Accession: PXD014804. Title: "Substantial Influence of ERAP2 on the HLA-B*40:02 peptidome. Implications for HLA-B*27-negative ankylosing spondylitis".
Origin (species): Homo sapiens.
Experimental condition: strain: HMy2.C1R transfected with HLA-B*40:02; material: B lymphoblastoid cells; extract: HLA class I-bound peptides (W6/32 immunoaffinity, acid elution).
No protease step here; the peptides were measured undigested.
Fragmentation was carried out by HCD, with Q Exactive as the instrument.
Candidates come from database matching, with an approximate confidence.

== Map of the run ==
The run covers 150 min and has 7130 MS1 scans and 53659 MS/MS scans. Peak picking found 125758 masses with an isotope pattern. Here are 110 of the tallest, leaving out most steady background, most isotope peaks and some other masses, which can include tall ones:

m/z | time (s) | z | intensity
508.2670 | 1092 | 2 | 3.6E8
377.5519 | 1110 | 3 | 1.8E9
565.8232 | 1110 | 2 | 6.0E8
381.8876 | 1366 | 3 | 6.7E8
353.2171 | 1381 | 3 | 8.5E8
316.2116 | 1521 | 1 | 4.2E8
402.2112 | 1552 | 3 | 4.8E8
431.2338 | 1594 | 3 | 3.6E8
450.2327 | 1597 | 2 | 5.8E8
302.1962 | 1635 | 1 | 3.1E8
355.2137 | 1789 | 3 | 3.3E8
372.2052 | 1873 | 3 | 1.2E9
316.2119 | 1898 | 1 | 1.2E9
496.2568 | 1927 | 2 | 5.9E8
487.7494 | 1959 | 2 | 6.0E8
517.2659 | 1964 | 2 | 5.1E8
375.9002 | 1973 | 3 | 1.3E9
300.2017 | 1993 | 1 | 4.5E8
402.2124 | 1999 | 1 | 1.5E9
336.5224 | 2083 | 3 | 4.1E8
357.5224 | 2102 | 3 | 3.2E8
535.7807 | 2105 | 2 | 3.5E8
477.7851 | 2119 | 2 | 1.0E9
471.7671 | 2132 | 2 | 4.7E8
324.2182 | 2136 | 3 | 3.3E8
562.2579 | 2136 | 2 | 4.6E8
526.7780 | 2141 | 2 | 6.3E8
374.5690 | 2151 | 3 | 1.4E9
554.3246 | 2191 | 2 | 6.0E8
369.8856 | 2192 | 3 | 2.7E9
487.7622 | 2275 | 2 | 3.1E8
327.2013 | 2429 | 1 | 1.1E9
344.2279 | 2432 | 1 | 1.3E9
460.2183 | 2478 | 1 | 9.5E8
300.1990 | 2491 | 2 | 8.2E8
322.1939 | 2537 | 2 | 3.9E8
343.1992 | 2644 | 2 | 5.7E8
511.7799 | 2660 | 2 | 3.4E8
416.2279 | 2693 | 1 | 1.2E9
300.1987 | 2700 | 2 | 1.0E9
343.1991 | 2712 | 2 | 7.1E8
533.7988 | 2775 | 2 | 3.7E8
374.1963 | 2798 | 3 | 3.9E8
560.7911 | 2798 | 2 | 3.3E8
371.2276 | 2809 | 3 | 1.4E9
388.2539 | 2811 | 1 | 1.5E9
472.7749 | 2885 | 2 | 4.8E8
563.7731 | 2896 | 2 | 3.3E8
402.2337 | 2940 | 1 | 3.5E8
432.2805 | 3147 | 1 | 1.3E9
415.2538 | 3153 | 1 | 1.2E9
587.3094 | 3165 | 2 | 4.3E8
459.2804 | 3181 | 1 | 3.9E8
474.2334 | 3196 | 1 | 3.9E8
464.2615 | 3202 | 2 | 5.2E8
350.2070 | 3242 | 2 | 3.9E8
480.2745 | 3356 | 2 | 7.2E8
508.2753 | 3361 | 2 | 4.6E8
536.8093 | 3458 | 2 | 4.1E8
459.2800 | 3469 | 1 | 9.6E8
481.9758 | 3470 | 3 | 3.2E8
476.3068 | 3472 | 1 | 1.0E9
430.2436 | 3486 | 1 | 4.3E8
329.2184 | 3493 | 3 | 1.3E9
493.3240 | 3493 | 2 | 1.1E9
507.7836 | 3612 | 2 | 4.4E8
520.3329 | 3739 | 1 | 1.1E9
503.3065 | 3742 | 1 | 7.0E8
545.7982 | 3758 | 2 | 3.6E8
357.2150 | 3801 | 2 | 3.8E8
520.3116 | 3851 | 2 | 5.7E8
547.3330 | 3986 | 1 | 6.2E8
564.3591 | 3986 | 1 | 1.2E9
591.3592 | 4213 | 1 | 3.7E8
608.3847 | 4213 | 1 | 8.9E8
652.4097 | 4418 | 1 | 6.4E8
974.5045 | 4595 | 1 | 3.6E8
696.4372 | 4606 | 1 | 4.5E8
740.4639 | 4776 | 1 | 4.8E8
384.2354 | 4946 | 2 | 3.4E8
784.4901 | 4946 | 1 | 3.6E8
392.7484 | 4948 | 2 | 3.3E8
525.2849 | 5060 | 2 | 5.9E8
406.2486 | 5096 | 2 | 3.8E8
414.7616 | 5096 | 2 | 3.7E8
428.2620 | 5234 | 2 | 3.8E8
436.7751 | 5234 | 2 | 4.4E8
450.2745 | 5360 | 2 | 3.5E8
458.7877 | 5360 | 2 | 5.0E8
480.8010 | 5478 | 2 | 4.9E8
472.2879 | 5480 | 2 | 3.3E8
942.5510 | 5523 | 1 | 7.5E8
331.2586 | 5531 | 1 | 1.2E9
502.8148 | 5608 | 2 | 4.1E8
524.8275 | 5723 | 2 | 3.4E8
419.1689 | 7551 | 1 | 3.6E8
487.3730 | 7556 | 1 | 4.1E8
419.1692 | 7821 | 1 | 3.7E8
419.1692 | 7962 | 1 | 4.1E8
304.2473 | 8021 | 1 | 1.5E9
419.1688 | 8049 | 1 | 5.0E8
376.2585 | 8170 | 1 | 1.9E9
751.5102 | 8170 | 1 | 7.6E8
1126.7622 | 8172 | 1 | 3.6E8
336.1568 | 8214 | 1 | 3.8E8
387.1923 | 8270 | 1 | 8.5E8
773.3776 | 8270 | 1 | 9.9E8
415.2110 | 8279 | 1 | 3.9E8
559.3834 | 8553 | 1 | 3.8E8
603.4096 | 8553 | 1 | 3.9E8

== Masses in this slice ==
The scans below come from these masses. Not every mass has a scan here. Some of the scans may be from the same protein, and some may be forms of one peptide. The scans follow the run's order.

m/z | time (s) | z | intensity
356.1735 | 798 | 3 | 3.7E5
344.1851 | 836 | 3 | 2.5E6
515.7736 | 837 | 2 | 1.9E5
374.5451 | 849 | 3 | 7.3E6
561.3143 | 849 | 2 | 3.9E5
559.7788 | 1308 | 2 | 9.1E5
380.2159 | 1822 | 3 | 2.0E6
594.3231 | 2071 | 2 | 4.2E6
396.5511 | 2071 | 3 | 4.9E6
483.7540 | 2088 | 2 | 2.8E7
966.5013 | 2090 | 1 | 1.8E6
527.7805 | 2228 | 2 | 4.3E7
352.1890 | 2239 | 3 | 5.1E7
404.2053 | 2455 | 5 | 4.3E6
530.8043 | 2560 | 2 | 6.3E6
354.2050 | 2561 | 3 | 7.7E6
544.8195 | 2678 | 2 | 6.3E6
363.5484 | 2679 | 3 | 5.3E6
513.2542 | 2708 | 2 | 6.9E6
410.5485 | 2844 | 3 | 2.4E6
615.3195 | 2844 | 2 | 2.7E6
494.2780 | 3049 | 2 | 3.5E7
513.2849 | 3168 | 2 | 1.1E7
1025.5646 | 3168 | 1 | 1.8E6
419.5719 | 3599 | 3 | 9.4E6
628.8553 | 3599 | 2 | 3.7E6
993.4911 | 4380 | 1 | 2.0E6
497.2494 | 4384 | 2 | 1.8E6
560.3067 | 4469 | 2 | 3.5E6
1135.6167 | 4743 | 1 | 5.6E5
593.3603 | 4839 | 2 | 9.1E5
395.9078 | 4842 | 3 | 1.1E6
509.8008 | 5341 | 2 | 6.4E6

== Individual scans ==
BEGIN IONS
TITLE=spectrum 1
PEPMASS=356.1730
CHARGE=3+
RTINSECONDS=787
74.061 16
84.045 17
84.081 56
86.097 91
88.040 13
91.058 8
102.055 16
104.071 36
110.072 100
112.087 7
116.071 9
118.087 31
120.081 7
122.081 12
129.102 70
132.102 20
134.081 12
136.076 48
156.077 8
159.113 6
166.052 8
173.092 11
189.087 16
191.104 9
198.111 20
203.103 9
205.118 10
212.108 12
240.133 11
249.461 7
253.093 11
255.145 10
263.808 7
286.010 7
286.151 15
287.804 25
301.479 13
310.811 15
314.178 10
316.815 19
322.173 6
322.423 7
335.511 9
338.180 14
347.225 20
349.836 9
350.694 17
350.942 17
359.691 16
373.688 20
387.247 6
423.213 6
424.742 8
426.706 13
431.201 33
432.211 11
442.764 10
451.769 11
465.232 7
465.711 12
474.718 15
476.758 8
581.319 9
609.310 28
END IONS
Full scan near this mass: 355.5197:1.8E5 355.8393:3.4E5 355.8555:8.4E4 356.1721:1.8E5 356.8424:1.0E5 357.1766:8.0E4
First choice: not identified

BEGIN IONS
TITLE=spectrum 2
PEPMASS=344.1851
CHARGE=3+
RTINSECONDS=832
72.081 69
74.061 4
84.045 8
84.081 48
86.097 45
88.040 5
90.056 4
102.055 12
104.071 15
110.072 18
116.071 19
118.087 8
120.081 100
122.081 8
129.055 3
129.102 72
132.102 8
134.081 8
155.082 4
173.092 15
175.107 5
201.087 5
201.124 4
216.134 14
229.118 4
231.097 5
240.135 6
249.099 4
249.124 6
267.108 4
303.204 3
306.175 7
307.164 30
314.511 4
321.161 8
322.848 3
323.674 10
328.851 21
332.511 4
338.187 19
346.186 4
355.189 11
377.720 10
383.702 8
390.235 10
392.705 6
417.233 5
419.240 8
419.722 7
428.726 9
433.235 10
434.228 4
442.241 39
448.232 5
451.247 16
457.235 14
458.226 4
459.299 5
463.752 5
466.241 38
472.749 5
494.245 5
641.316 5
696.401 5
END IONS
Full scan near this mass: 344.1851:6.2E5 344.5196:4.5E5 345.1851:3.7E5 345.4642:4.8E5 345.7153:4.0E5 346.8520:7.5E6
First choice: FERAHSKGV
Probability correct: 99%
Protein: WD40 repeat-containing protein SMU1 (SMU1, Q2TAY7)
Matched peaks: {"y1 +V": 118.087, "y2 +G": 175.107, "y3 +K": 303.204, "y4 +S": 390.235, "y7++ +RAH": 377.720, "y8++ +E": 442.241, "b5": 641.316, "b5++": 321.161, "b7++ +SK": 428.726, "b8++ +G": 457.235, "y8-H2O++": 433.235, "b7-H2O++": 419.722, "b8-H2O++": 448.232, "a2": 249.124, "prec-H2O+++": 338.187, "int(ERAH)": 494.245, "immonium V": 72.081, "immonium E-H2O": 84.045, "immonium K-NH3": 84.081, "immonium E": 102.055, "immonium H": 110.072, "immonium F": 120.081}

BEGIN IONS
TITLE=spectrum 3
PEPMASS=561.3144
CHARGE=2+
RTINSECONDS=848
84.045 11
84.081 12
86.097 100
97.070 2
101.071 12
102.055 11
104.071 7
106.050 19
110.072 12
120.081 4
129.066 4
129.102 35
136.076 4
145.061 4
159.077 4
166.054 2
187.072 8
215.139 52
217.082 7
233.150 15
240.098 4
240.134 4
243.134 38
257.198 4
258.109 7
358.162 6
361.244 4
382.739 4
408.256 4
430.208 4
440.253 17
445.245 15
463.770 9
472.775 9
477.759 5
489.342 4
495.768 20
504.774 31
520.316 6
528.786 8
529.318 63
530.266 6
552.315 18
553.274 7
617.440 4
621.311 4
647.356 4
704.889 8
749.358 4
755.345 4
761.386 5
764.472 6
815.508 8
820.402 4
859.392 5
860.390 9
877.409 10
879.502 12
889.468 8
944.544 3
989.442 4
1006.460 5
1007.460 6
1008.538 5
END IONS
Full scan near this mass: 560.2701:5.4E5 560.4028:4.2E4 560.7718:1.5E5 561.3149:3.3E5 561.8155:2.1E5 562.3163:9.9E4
First choice: IEDM[+15.9949]KKKTL
Probability correct: 99%
Protein: Dedicator of cytokinesis protein 8 (DOCK8, Q8NF50)
Matched peaks: {"y2 +TL": 233.150, "y3 +K": 361.244, "y4 +K": 489.342, "y5 +K": 617.440, "y6 +M[+15.9949]": 764.472, "y6++": 382.739, "y7 +D": 879.502, "y7++": 440.253, "y8 +E": 1008.538, "y8++": 504.774, "b2 +IE": 243.134, "b3 +D": 358.162, "b6 +M[+15.9949]KK": 761.386, "b7++ +K": 445.245, "b8++ +T": 495.768, "y7-CH4SO++": 408.256, "y8-CH4SO": 944.544, "y8-CH4SO++": 472.775, "a2": 215.139, "prec-CH4SO++": 529.318, "prec-H2O++": 552.315, "int(KK)": 257.198, "immonium E-H2O": 84.045, "immonium K-NH3": 84.081, "immonium L/I": 86.097, "immonium E": 102.055}

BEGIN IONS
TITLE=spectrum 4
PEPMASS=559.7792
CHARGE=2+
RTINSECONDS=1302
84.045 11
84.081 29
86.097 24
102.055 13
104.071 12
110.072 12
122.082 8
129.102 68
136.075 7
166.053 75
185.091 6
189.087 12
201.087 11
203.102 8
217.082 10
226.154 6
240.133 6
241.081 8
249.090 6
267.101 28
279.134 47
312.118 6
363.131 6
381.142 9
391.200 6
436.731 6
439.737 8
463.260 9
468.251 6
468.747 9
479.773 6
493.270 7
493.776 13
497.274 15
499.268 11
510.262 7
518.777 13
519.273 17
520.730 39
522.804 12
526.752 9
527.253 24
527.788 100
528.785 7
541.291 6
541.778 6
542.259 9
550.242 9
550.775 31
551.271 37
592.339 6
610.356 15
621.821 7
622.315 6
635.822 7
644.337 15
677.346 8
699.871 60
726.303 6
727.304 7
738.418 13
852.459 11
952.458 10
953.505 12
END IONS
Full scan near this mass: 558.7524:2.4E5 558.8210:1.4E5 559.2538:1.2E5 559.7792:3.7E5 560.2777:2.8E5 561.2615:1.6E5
First choice: [-17.0265]-QEKKLQNTM[+15.9949]
Probability correct: 99%
Protein: CDK5 regulatory subunit-associated protein 2 (CDK5RAP2, Q96SN8)
Matched peaks: {"y1 +M[+15.9949]": 166.053, "y2 +T": 267.101, "y3 +N": 381.142, "y7++": 439.737, "b2 +[-17.0265]-QE": 241.081, "b4 +KK": 497.274, "b5 +L": 610.356, "b6 +Q": 738.418, "b7 +N": 852.459, "b8 +T": 953.505, "y2-CH4SO": 203.102, "y2-H2O": 249.090, "y3-H2O": 363.131, "b4-H2O++": 240.133, "b5-H2O": 592.339, "b8-H2O++": 468.251, "b8-NH3++": 468.747, "a1": 84.045, "prec-H2O++": 550.775, "prec-NH3++": 551.271, "immonium K-NH3": 84.081, "immonium L/I": 86.097, "immonium E": 102.055}

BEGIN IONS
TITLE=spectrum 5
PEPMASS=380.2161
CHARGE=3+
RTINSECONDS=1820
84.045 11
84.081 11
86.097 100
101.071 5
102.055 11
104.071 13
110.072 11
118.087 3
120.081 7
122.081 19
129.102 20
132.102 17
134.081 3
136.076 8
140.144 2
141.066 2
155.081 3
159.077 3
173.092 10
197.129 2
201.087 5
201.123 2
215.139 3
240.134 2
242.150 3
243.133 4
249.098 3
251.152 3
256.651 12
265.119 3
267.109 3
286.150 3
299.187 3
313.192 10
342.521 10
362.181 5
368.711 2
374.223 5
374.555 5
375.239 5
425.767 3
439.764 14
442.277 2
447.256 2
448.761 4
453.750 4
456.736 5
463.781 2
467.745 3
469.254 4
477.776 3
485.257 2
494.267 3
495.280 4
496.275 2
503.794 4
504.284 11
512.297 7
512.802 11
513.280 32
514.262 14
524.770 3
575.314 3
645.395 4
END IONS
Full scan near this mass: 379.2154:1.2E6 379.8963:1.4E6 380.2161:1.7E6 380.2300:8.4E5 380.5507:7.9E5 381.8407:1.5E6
First choice: IERDLHRSL
Probability correct: 99%
Protein: TBC1 domain family member 9 (TBC1D9, Q6ZT07) (or a close relative)
Matched peaks: {"y1 +L": 132.102, "y3 +RS": 375.239, "y4 +H": 512.297, "y4++": 256.651, "y5++ +L": 313.192, "y7++ +RD": 448.761, "y8++ +E": 513.280, "y8+++": 342.521, "b2 +IE": 243.133, "b4 +RD": 514.262, "y2-H2O": 201.123, "a2": 215.139, "int(LH)": 251.152, "int(ER)": 286.150, "immonium E-H2O": 84.045, "immonium L/I": 86.097, "immonium E": 102.055, "immonium H": 110.072}

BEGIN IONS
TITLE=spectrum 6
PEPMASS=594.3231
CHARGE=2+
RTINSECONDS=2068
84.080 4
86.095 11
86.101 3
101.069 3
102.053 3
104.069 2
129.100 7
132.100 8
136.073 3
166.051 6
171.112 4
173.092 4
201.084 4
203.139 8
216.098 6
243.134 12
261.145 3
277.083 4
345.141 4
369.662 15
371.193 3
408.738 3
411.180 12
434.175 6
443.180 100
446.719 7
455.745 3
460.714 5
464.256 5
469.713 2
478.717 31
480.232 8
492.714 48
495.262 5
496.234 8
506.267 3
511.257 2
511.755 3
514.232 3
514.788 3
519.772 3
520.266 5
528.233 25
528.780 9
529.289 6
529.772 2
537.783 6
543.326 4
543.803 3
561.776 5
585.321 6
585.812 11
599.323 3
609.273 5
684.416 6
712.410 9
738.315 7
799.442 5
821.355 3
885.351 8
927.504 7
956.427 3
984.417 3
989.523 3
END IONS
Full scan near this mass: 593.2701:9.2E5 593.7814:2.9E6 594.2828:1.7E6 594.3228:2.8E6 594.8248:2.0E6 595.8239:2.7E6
First choice: AERKNISQEL
Probability correct: 99%
Protein: PHD finger protein 14 (PHF14, O94880)
Matched peaks: {"y1 +L": 132.100, "y2 +E": 261.145, "b2 +AE": 201.084, "b5 +RKN": 599.323, "b6 +I": 712.410, "b7 +S": 799.442, "b8 +Q": 927.504, "b8++": 464.256, "b9++ +E": 528.780, "y2-H2O": 243.134, "y3-H2O": 371.193, "b8-NH3++": 455.745, "b9-H2O++": 519.772, "b9-NH3++": 520.266, "a2": 173.092, "a6": 684.416, "prec-H2O++": 585.321, "prec-NH3++": 585.812, "int(SQE)": 345.141, "immonium K-NH3": 84.080, "immonium L/I": 86.095, "immonium Q": 101.069, "immonium E": 102.053}
Looks chimeric with: REGHEEM[+15.9949]VAL, 2+, precursor 593.78. Ions: y2 203.139, b4 480.232, b5 609.273, b6 738.315, b7 885.351, b8 984.417

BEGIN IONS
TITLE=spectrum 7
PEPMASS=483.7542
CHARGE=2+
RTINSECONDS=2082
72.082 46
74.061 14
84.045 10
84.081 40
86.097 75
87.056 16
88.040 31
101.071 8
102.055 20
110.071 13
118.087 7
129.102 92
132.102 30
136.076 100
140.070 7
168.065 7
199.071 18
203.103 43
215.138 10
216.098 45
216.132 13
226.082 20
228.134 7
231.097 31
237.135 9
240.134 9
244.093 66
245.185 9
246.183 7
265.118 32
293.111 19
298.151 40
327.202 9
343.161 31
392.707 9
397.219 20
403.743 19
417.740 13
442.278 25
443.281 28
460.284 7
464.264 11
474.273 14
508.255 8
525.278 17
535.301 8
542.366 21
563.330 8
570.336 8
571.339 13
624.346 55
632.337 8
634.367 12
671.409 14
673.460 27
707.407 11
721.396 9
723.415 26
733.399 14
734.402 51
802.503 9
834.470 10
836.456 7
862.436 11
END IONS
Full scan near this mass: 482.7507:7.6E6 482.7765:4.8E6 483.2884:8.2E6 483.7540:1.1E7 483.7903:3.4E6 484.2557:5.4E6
First choice: NEVVQVHAA
Probability correct: 99%
Protein: Zinc finger protein 217 (ZNF217, O75362)
Matched peaks: {"y3 +HAA": 298.151, "y4 +V": 397.219, "y5 +Q": 525.278, "y6 +V": 624.346, "y7 +V": 723.415, "b2 +NE": 244.093, "b3 +V": 343.161, "y5-NH3": 508.255, "b2-H2O": 226.082, "a1": 87.056, "a2": 216.098, "int(VVQ)": 327.202, "int(VQVH)": 464.264, "immonium V": 72.082, "immonium E-H2O": 84.045, "immonium Q": 101.071, "immonium E": 102.055, "immonium H": 110.071}

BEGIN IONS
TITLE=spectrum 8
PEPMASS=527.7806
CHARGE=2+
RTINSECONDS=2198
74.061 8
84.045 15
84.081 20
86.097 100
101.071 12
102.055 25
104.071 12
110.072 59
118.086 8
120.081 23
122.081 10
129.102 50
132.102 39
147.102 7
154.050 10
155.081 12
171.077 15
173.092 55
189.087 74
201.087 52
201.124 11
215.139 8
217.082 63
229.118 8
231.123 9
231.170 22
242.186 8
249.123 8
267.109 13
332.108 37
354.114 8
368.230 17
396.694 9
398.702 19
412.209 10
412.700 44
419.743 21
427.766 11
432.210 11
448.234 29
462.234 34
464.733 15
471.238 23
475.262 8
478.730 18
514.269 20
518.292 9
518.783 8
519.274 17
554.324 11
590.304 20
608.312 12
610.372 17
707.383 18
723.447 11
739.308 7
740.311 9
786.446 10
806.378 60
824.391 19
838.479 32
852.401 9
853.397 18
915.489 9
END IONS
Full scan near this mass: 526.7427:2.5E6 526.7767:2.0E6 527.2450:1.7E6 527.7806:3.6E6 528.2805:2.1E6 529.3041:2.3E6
First choice: SEDLNKHVL
Probability correct: 99%
Protein: Zinc finger protein 217 (ZNF217, O75362)
Matched peaks: {"y1 +L": 132.102, "y2 +V": 231.170, "y3 +H": 368.230, "y5 +NK": 610.372, "y6 +L": 723.447, "y7 +D": 838.479, "y7++": 419.743, "b2 +SE": 217.082, "b3 +D": 332.108, "b7": 824.391, "b7++": 412.700, "b8++ +V": 462.234, "y8-H2O++": 475.262, "b7-H2O": 806.378, "a2": 189.087, "int(DL-CO)": 201.124, "int(DL)": 229.118, "immonium E-H2O": 84.045, "immonium K-NH3": 84.081, "immonium L/I": 86.097, "immonium E": 102.055, "immonium H": 110.072}

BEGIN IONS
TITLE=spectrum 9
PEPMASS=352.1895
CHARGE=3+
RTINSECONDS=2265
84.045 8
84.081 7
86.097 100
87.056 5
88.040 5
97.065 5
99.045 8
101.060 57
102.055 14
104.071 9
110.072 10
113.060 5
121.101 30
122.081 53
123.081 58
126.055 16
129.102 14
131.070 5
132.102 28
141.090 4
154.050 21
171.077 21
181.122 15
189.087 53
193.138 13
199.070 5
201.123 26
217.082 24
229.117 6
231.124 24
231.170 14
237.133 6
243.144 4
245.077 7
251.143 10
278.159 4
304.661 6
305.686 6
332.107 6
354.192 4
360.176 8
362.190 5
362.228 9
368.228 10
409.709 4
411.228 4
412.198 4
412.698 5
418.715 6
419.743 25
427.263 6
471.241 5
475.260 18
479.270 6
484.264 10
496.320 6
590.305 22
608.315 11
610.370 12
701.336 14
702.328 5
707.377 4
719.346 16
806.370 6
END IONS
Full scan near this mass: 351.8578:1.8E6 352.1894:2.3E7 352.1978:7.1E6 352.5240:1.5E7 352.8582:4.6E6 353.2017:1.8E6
The same neutral mass as scan 8, at another charge. The peaks in common include that scan's b2, b3, b7++, y1, y2, y3, y5 and y7++.
First choice: SEDLNKHVL
Probability correct: 99%
Protein: Zinc finger protein 217 (ZNF217, O75362)
Matched peaks: {"y1 +L": 132.102, "y2 +V": 231.170, "y3 +H": 368.228, "y4 +K": 496.320, "y5 +N": 610.370, "y5++": 305.686, "y6++ +L": 362.228, "y7++ +D": 419.743, "y8++ +E": 484.264, "b2 +SE": 217.082, "b3 +D": 332.107, "b7++": 412.698, "y7-NH3++": 411.228, "y8-H2O++": 475.260, "b2-H2O": 199.070, "b7-H2O": 806.370, "a2": 189.087, "int(NKHV)": 479.270, "immonium E-H2O": 84.045, "immonium K-NH3": 84.081, "immonium L/I": 86.097, "immonium N": 87.056, "immonium D": 88.040, "immonium E": 102.055, "immonium H": 110.072}

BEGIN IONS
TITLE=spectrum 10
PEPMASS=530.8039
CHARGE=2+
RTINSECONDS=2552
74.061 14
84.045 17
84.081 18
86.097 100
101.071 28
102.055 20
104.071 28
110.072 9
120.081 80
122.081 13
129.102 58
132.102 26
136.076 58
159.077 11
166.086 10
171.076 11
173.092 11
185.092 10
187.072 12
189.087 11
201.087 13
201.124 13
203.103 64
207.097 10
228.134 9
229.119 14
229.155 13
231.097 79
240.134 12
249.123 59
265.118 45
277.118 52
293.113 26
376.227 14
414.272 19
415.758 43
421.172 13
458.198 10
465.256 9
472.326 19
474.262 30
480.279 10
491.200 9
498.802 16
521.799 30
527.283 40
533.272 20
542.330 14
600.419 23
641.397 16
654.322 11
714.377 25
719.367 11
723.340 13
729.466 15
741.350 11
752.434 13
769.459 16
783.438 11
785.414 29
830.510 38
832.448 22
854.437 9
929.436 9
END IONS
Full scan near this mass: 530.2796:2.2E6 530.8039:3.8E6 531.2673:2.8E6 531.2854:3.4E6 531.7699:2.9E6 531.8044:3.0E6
First choice: TETEKALRL
Probability correct: 99%
Protein: CDK5 regulatory subunit-associated protein 2 (CDK5RAP2, Q96SN8)
Matched peaks: {"y1 +L": 132.102, "y4 +ALR": 472.326, "y5 +K": 600.419, "y6 +E": 729.466, "y7 +T": 830.510, "y7++": 415.758, "y8++ +E": 480.279, "b2 +TE": 231.097, "b8++": 465.256, "a1": 74.061, "a2": 203.103, "prec-H2O++": 521.799, "immonium E-H2O": 84.045, "immonium K-NH3": 84.081, "immonium L/I": 86.097, "immonium E": 102.055}

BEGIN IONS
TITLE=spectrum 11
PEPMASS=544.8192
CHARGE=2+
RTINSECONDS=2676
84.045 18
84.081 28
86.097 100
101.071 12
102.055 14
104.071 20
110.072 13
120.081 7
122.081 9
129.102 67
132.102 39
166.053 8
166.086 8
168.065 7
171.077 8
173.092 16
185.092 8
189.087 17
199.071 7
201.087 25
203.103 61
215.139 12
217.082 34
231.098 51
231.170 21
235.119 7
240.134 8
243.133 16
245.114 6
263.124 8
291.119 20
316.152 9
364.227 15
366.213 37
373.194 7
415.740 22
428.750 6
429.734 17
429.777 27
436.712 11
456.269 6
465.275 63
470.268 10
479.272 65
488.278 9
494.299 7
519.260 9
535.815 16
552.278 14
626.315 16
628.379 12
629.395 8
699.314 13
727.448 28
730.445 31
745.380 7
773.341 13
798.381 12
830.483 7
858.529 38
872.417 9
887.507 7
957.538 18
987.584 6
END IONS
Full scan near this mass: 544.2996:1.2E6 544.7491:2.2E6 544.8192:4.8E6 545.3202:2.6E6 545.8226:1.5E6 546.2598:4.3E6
First choice: TEKTRELVL
Probability correct: 99%
Protein: TBC1 domain family member 9 (TBC1D9, Q6ZT07)
Matched peaks: {"y1 +L": 132.102, "y2 +V": 231.170, "y5 +REL": 629.395, "y6 +T": 730.445, "y7 +K": 858.529, "y7++": 429.777, "y8 +E": 987.584, "y8++": 494.299, "b2 +TE": 231.098, "b6": 745.380, "b6++": 373.194, "b7++ +L": 429.734, "b8 +V": 957.538, "b8++": 479.272, "b8-H2O++": 470.268, "a2": 203.103, "prec-H2O++": 535.815, "int(EL-CO)": 215.139, "int(EL)": 243.133, "immonium E-H2O": 84.045, "immonium K-NH3": 84.081, "immonium L/I": 86.097, "immonium E": 102.055}

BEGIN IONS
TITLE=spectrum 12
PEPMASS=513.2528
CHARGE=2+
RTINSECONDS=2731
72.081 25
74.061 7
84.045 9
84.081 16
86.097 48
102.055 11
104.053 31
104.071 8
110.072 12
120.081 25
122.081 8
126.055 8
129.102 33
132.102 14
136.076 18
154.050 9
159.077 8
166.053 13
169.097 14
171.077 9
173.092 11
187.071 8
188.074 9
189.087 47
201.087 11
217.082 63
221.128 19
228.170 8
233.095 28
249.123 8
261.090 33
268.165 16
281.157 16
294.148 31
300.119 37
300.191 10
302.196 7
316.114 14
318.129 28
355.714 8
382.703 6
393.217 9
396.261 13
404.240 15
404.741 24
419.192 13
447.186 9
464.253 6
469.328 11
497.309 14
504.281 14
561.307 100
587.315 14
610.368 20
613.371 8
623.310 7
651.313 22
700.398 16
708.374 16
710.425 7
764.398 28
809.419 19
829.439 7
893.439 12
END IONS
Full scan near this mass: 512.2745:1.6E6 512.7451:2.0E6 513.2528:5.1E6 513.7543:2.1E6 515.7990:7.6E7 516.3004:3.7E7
First choice: SETFPAVKM[+15.9949]
Probability correct: 99%
Protein: AP-4 complex subunit beta-1 (AP4B1, Q9Y6B7)
Matched peaks: {"y1 +M[+15.9949]": 166.053, "y2 +K": 294.148, "y3 +V": 393.217, "y4 +A": 464.253, "y5 +P": 561.307, "y5++": 281.157, "y6 +F": 708.374, "y7 +T": 809.419, "b2 +SE": 217.082, "b3 +T": 318.129, "y5-CH4SO": 497.309, "b3-H2O": 300.119, "b4-H2O": 447.186, "a2": 189.087, "int(PA)": 169.097, "int(TF-CO)": 221.128, "int(VK)": 228.170, "int(TF)": 249.123, "int(PAV)": 268.165, "int(PAVK)": 396.261, "immonium V": 72.081, "immonium T": 74.061, "immonium E-H2O": 84.045, "immonium K-NH3": 84.081, "immonium E": 102.055, "immonium M": 104.053, "immonium F": 120.081}

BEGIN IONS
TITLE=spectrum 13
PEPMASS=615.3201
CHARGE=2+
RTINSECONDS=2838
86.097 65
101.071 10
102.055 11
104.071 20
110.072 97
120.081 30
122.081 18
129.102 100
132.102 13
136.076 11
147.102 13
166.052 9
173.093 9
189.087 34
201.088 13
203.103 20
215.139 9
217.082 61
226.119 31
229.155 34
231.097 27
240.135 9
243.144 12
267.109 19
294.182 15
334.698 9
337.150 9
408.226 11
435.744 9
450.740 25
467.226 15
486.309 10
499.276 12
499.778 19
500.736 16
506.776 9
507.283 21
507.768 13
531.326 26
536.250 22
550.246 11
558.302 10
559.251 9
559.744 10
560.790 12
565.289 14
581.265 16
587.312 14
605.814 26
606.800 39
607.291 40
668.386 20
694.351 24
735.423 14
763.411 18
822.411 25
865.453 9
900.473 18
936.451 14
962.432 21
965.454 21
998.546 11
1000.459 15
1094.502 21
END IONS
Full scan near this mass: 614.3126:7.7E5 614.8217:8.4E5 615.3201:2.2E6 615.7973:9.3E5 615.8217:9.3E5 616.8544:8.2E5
First choice: SEIHNLQNKF
Probability correct: 99%
Protein: CDK5 regulatory subunit-associated protein 2 (CDK5RAP2, Q96SN8)
Matched peaks: {"y2 +KF": 294.182, "y3 +N": 408.226, "y6 +NLQ": 763.411, "y7 +H": 900.473, "y7++": 450.740, "y8++ +I": 507.283, "b2 +SE": 217.082, "b4 +IH": 467.226, "b5 +N": 581.265, "b6 +L": 694.351, "b7 +Q": 822.411, "b8 +N": 936.451, "a2": 189.087, "prec-NH3++": 606.800, "immonium L/I": 86.097, "immonium Q": 101.071, "immonium E": 102.055, "immonium H": 110.072, "immonium F": 120.081}

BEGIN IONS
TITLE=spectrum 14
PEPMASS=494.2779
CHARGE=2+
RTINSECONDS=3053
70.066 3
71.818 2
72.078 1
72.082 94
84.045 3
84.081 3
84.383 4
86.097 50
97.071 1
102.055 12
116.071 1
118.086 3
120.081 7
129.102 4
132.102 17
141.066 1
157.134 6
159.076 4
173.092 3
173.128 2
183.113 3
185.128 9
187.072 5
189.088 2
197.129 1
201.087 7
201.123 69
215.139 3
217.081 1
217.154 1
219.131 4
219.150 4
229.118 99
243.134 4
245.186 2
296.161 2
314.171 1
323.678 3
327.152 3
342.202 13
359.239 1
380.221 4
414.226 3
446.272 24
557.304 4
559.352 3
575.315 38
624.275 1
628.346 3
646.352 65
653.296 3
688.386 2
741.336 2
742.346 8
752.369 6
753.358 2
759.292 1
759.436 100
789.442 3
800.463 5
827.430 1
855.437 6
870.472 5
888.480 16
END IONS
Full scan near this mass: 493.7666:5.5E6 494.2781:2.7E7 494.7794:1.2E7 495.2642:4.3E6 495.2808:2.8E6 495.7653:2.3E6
First choice: VEIAERTGL
Probability correct: 75%
Matched peaks: {"y1 +L": 132.102, "y4 +RTG": 446.272, "y5 +E": 575.315, "y6 +A": 646.352, "y6++": 323.678, "y7 +I": 759.436, "y7++": 380.221, "y8 +E": 888.480, "b2 +VE": 229.118, "b3 +I": 342.202, "y5-H2O": 557.304, "y6-H2O": 628.346, "y8-H2O": 870.472, "a2": 201.123, "int(TG-H2O)": 141.066, "int(IA-CO)": 157.134, "int(TG)": 159.076, "int(AE-CO)": 173.092, "int(IA)": 185.128, "int(AE)": 201.087, "int(EI-CO)": 215.139, "int(EI)": 243.134, "int(EIA-H2O)": 296.161, "int(EIA)": 314.171, "immonium V": 72.082, "immonium E-H2O": 84.045, "immonium L/I": 86.097, "immonium E": 102.055}

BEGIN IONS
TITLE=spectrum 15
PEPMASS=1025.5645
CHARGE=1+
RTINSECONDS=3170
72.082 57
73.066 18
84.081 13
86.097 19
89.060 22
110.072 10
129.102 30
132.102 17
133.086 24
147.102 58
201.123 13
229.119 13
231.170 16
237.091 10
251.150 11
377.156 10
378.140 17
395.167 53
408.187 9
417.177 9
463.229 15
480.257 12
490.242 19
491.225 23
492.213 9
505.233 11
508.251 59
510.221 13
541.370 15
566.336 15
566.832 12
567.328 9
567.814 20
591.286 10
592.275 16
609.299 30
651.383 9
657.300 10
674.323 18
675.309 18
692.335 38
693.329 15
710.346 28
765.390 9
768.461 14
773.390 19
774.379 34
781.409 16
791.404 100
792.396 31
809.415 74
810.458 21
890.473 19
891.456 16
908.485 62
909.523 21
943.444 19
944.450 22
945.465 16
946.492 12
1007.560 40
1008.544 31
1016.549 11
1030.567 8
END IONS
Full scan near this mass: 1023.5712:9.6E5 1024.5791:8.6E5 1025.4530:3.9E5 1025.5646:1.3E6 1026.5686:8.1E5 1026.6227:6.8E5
First choice: QEHITTVVV
Probability correct: 99%
Protein: AP-4 complex subunit beta-1 (AP4B1, Q9Y6B7)
Matched peaks: {"y7": 768.461, "b3 +QEH": 395.167, "b4 +I": 508.251, "b5 +T": 609.299, "b6 +T": 710.346, "b7 +V": 809.415, "b8 +V": 908.485, "b4-H2O": 490.242, "b4-NH3": 491.225, "b5-H2O": 591.286, "b5-NH3": 592.275, "b6-H2O": 692.335, "b7-H2O": 791.404, "b8-H2O": 890.473, "b8-NH3": 891.456, "a4": 480.257, "prec-H2O": 1007.560, "prec-NH3": 1008.544, "int(TV)": 201.123, "int(HI)": 251.150, "immonium V": 72.082, "immonium L/I": 86.097, "immonium H": 110.072}

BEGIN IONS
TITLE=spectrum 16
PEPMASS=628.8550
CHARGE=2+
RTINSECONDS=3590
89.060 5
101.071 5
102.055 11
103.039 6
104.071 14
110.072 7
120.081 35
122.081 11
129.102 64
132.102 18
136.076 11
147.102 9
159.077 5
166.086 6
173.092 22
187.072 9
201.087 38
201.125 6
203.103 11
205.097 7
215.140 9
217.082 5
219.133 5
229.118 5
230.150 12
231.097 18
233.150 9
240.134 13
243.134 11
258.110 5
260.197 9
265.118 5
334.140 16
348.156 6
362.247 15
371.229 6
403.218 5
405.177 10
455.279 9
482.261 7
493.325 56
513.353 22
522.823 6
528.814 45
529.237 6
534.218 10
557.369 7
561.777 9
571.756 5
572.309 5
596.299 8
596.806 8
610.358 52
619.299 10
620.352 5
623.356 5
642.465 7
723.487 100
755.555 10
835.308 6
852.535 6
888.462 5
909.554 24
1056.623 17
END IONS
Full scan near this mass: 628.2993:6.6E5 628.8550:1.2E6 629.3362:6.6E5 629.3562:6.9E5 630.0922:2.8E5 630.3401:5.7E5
First choice: AEFGEPLPKRL
Probability correct: 99%
Protein: Zinc finger protein 217 (ZNF217, O75362)
Matched peaks: {"y1 +L": 132.102, "y4 +PKR": 513.353, "y6 +PL": 723.487, "y6++": 362.247, "y7 +E": 852.535, "y8 +G": 909.554, "y8++": 455.279, "y9 +F": 1056.623, "y9++": 528.814, "b2 +AE": 201.087, "b3 +F": 348.156, "b4 +G": 405.177, "b5 +E": 534.218, "a2": 173.092, "int(GE-CO)": 159.077, "int(GE)": 187.072, "int(FG)": 205.097, "int(EFG)": 334.140, "immonium E": 102.055, "immonium F": 120.081}

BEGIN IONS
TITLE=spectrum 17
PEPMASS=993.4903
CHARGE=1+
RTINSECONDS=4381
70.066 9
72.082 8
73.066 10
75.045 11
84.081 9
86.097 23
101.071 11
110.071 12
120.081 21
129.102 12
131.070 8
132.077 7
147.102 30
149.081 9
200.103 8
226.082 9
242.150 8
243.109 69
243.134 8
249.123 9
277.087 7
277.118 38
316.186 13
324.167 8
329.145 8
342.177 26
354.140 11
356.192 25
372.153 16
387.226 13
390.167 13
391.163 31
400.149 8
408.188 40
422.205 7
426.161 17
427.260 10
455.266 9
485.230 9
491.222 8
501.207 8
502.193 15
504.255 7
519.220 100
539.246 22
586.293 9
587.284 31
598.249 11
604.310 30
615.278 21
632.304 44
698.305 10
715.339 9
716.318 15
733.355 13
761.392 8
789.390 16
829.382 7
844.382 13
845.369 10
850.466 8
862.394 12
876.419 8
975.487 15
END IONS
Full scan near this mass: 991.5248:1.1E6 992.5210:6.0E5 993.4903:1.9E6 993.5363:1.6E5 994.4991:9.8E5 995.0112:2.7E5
First choice: FENQITEL
Probability correct: 99%
Protein: CDK5 regulatory subunit-associated protein 2 (CDK5RAP2, Q96SN8)
Matched peaks: {"b2 +FE": 277.118, "b3 +N": 391.163, "b4 +Q": 519.220, "b5 +I": 632.304, "b6 +T": 733.355, "b7 +E": 862.394, "y2-H2O": 243.134, "b4-H2O": 501.207, "b4-NH3": 502.193, "b5-NH3": 615.278, "b6-H2O": 715.339, "b6-NH3": 716.318, "b7-H2O": 844.382, "b7-NH3": 845.369, "a2": 249.123, "a4": 491.222, "a5": 604.310, "prec-H2O": 975.487, "int(ENQ-H2O)": 354.140, "int(NQI)": 356.192, "int(ENQ)": 372.153, "immonium L/I": 86.097, "immonium Q": 101.071, "immonium F": 120.081}

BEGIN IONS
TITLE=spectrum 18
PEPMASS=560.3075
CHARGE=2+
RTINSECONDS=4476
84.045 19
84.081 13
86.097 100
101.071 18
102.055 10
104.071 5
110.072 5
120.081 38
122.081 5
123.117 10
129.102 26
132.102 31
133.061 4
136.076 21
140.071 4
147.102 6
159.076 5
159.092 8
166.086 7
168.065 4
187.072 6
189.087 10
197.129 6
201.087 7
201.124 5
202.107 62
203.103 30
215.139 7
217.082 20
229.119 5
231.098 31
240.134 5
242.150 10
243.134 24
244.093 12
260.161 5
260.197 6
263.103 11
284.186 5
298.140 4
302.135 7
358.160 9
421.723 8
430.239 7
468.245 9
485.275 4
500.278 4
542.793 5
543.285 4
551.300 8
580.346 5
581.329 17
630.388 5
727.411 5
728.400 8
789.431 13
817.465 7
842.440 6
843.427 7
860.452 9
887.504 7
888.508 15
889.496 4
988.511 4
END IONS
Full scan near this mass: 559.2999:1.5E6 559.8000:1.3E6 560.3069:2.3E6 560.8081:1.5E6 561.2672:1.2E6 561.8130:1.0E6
First choice: QEKVIFDQL
Probability correct: 90%
Protein: CDK5 regulatory subunit-associated protein 2 (CDK5RAP2, Q96SN8)
Matched peaks: {"y1 +L": 132.102, "y2 +Q": 260.161, "b4": 485.275, "b7 +IFD": 860.452, "b8 +Q": 988.511, "y2-H2O": 242.150, "y2-NH3": 243.134, "y3-NH3": 358.160, "b4-NH3": 468.245, "b5-H2O": 580.346, "b5-NH3": 581.329, "b6-H2O": 727.411, "b6-NH3": 728.400, "b7-H2O": 842.440, "b7-NH3": 843.427, "b7-H2O++": 421.723, "a1": 101.071, "prec-H2O++": 551.300, "int(DQ)": 244.093, "int(FD)": 263.103, "immonium E-H2O": 84.045, "immonium K-NH3": 84.081, "immonium L/I": 86.097, "immonium E": 102.055, "immonium F": 120.081}

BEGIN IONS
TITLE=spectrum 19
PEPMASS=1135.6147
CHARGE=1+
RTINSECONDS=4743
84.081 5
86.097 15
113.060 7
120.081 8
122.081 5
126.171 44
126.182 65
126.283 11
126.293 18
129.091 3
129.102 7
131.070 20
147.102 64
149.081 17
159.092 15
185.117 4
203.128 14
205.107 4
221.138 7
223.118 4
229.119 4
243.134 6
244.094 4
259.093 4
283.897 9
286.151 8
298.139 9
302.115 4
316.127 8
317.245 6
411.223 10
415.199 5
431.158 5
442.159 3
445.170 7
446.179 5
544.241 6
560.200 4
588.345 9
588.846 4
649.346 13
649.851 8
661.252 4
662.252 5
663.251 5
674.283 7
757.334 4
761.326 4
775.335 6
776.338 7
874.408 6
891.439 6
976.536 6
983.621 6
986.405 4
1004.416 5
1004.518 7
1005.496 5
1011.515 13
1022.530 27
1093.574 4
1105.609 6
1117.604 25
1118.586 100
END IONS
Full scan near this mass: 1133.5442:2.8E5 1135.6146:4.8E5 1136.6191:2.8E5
First choice: RELGFSSNLL
Probability correct: 90%
Protein: Selenoprotein F (SELENOF, O60613)
Matched peaks: {"b2 +RE": 286.151, "b8": 891.439, "b9 +L": 1004.518, "b8-NH3": 874.408, "prec-H2O": 1117.604, "prec-NH3": 1118.586, "immonium L/I": 86.097, "immonium F": 120.081}

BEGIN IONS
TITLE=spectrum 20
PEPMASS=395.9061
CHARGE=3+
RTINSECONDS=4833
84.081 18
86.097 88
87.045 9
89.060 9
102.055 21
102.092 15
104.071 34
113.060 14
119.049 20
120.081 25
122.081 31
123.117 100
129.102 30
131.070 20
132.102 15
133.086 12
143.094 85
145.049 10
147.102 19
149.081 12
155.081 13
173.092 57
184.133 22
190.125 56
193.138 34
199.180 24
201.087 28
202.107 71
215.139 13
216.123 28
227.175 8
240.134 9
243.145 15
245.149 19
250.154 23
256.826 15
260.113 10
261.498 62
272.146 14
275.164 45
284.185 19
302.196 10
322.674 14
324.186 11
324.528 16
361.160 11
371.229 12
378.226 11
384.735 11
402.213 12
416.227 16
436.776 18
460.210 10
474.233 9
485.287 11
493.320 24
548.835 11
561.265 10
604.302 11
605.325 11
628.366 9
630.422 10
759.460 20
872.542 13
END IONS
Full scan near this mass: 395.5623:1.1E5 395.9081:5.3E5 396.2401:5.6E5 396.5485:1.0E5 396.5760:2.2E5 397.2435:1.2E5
First choice: AELLEKLEKL
Probability correct: 90%
Protein: CDK5 regulatory subunit-associated protein 2 (CDK5RAP2, Q96SN8)
Matched peaks: {"y1 +L": 132.102, "y5": 630.422, "y6 +E": 759.460, "y7 +L": 872.542, "y7++": 436.776, "y8++ +L": 493.320, "b2 +AE": 201.087, "y3-H2O": 371.229, "y9-H2O++": 548.835, "a2": 173.092, "immonium K-NH3": 84.081, "immonium L/I": 86.097, "immonium E": 102.055}

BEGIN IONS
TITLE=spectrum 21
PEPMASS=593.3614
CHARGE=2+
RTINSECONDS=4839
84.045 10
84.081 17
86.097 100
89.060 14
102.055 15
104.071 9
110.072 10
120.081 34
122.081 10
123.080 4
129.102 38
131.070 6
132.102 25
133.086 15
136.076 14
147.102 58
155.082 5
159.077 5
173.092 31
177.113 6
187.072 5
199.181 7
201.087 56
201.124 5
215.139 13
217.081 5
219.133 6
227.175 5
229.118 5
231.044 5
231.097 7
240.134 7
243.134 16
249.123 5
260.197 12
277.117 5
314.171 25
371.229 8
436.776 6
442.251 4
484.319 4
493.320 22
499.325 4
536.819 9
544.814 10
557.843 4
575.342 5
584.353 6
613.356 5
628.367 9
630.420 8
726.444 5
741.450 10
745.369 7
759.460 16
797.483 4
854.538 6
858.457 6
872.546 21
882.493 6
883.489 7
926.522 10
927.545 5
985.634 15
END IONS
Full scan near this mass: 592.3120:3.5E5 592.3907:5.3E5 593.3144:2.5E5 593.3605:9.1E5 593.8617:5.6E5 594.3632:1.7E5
The same neutral mass as scan 20, in a different charge state and at about the same time. Recurring here: that scan's b2, y1, y5, y6, y7, y7++ and y8++.
First choice: AELLEKLEKL
Probability correct: 99%
Protein: CDK5 regulatory subunit-associated protein 2 (CDK5RAP2, Q96SN8)
Matched peaks: {"y1 +L": 132.102, "y2 +K": 260.197, "y5 +KLE": 630.420, "y6 +E": 759.460, "y7 +L": 872.546, "y7++": 436.776, "y8 +L": 985.634, "y8++": 493.320, "y9++ +E": 557.843, "b2 +AE": 201.087, "b3 +L": 314.171, "b7": 797.483, "b8 +E": 926.522, "y3-H2O": 371.229, "y4-H2O": 484.319, "y6-H2O": 741.450, "y7-H2O": 854.538, "a2": 173.092, "prec-H2O++": 584.353, "int(LL-CO)": 199.181, "int(EL-CO)": 215.139, "int(LL)": 227.175, "int(EL)": 243.134, "int(KLEK)": 499.325, "immonium E-H2O": 84.045, "immonium K-NH3": 84.081, "immonium L/I": 86.097, "immonium E": 102.055}

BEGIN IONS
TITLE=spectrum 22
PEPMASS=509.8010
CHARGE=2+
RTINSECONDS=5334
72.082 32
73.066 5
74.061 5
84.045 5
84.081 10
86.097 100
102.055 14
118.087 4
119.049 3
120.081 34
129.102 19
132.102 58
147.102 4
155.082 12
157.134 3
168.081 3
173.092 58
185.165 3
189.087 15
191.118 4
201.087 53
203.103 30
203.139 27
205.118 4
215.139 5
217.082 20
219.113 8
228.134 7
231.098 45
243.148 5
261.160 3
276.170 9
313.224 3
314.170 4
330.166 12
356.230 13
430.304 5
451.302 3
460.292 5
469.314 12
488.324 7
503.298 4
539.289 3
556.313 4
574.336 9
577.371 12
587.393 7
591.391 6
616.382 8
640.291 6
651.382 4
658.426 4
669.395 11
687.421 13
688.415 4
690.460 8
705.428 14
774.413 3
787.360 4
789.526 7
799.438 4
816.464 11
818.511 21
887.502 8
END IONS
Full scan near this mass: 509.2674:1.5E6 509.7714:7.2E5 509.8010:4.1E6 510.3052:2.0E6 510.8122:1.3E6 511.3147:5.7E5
First choice: AELNKIFAL
Probability correct: 99%
Protein: CDK5 regulatory subunit-associated protein 2 (CDK5RAP2, Q96SN8)
Matched peaks: {"y1 +L": 132.102, "y2 +A": 203.139, "y5 +KIF": 591.391, "y6 +N": 705.428, "y7 +L": 818.511, "b2 +AE": 201.087, "b3 +L": 314.170, "b5 +NK": 556.313, "b6 +I": 669.395, "b7 +F": 816.464, "b8 +A": 887.502, "y6-NH3": 688.415, "b5-NH3": 539.289, "b6-H2O": 651.382, "b7-NH3": 799.438, "a2": 173.092, "int(FA-CO)": 191.118, "int(FA)": 219.113, "int(LN)": 228.134, "int(IF)": 261.160, "int(LNK)": 356.230, "int(KIFA)": 460.292, "int(LNKI)": 469.314, "int(NKIF)": 503.298, "immonium E-H2O": 84.045, "immonium K-NH3": 84.081, "immonium L/I": 86.097, "immonium E": 102.055, "immonium F": 120.081}
Looks chimeric with: TEVIFKVAL, 2+, precursor 510.31. Ions: b2 231.098, b3 330.166, y4 430.304, y5 577.371, y6 690.460, y7 789.526

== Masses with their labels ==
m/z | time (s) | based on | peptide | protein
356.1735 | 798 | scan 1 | no label | -
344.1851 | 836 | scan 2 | FERAHSKGV | SMU1
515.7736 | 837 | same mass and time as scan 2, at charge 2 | FERAHSKGV | SMU1
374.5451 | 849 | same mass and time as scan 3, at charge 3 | IEDM[+15.9949]KKKTL | DOCK8
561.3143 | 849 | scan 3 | IEDM[+15.9949]KKKTL | DOCK8
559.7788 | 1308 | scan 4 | [-17.0265]-QEKKLQNTM[+15.9949] | CDK5RAP2
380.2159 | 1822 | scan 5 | IERDLHRSL | TBC1D9 (or a close relative)
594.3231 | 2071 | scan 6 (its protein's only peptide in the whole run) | AERKNISQEL | PHF14 (rests on one peptide)
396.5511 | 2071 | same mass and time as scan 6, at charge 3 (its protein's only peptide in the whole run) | AERKNISQEL | PHF14 (rests on one peptide)
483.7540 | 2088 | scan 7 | NEVVQVHAA | ZNF217
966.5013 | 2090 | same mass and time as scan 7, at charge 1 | NEVVQVHAA | ZNF217
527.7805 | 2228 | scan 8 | SEDLNKHVL | ZNF217
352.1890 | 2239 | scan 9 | SEDLNKHVL | ZNF217
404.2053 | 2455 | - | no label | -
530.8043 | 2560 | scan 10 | TETEKALRL | CDK5RAP2
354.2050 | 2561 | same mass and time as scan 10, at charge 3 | TETEKALRL | CDK5RAP2
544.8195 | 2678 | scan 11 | TEKTRELVL | TBC1D9
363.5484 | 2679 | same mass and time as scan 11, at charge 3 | TEKTRELVL | TBC1D9
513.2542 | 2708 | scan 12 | SETFPAVKM[+15.9949] | AP4B1
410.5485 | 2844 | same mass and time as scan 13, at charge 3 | SEIHNLQNKF | CDK5RAP2
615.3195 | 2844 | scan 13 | SEIHNLQNKF | CDK5RAP2
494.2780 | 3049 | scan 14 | VEIAERTGL (uncertain) | -
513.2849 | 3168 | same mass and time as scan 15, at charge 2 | QEHITTVVV | AP4B1
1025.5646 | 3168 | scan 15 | QEHITTVVV | AP4B1
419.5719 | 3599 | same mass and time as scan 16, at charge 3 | AEFGEPLPKRL | ZNF217
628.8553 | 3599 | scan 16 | AEFGEPLPKRL | ZNF217
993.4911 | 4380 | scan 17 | FENQITEL | CDK5RAP2
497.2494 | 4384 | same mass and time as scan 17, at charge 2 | FENQITEL | CDK5RAP2
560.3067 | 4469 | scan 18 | QEKVIFDQL | CDK5RAP2
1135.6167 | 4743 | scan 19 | RELGFSSNLL | SELENOF
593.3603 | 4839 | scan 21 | AELLEKLEKL | CDK5RAP2
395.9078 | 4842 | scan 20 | AELLEKLEKL | CDK5RAP2
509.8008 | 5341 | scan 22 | AELNKIFAL | CDK5RAP2

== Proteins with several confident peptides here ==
- Scans 4, 10, 13, 17, 18, 20, 21 and 22: 7 peptides of CDK5 regulatory subunit-associated protein 2 (CDK5RAP2, Q96SN8). These scans cover residues 63-70, 185-193, 582-590, 1225-1234, 1306-1315, 1835-1843 and 1852-1860 of its 1893 residues.
- Scans 5 and 11: 2 peptides of TBC1 domain family member 9 (TBC1D9, Q6ZT07). These scans cover residues 505-513 and 560-568 of its 1266 residues. 1 of the peptides could also come from a close relative.
- Scans 7, 8, 9 and 16: 3 peptides of Zinc finger protein 217 (ZNF217, O75362). These scans cover residues 77-85, 200-208 and 910-920 of its 1048 residues.
- Scans 12 and 15: 2 peptides of AP-4 complex subunit beta-1 (AP4B1, Q9Y6B7). These scans cover residues 394-402 and 466-474 of its 739 residues.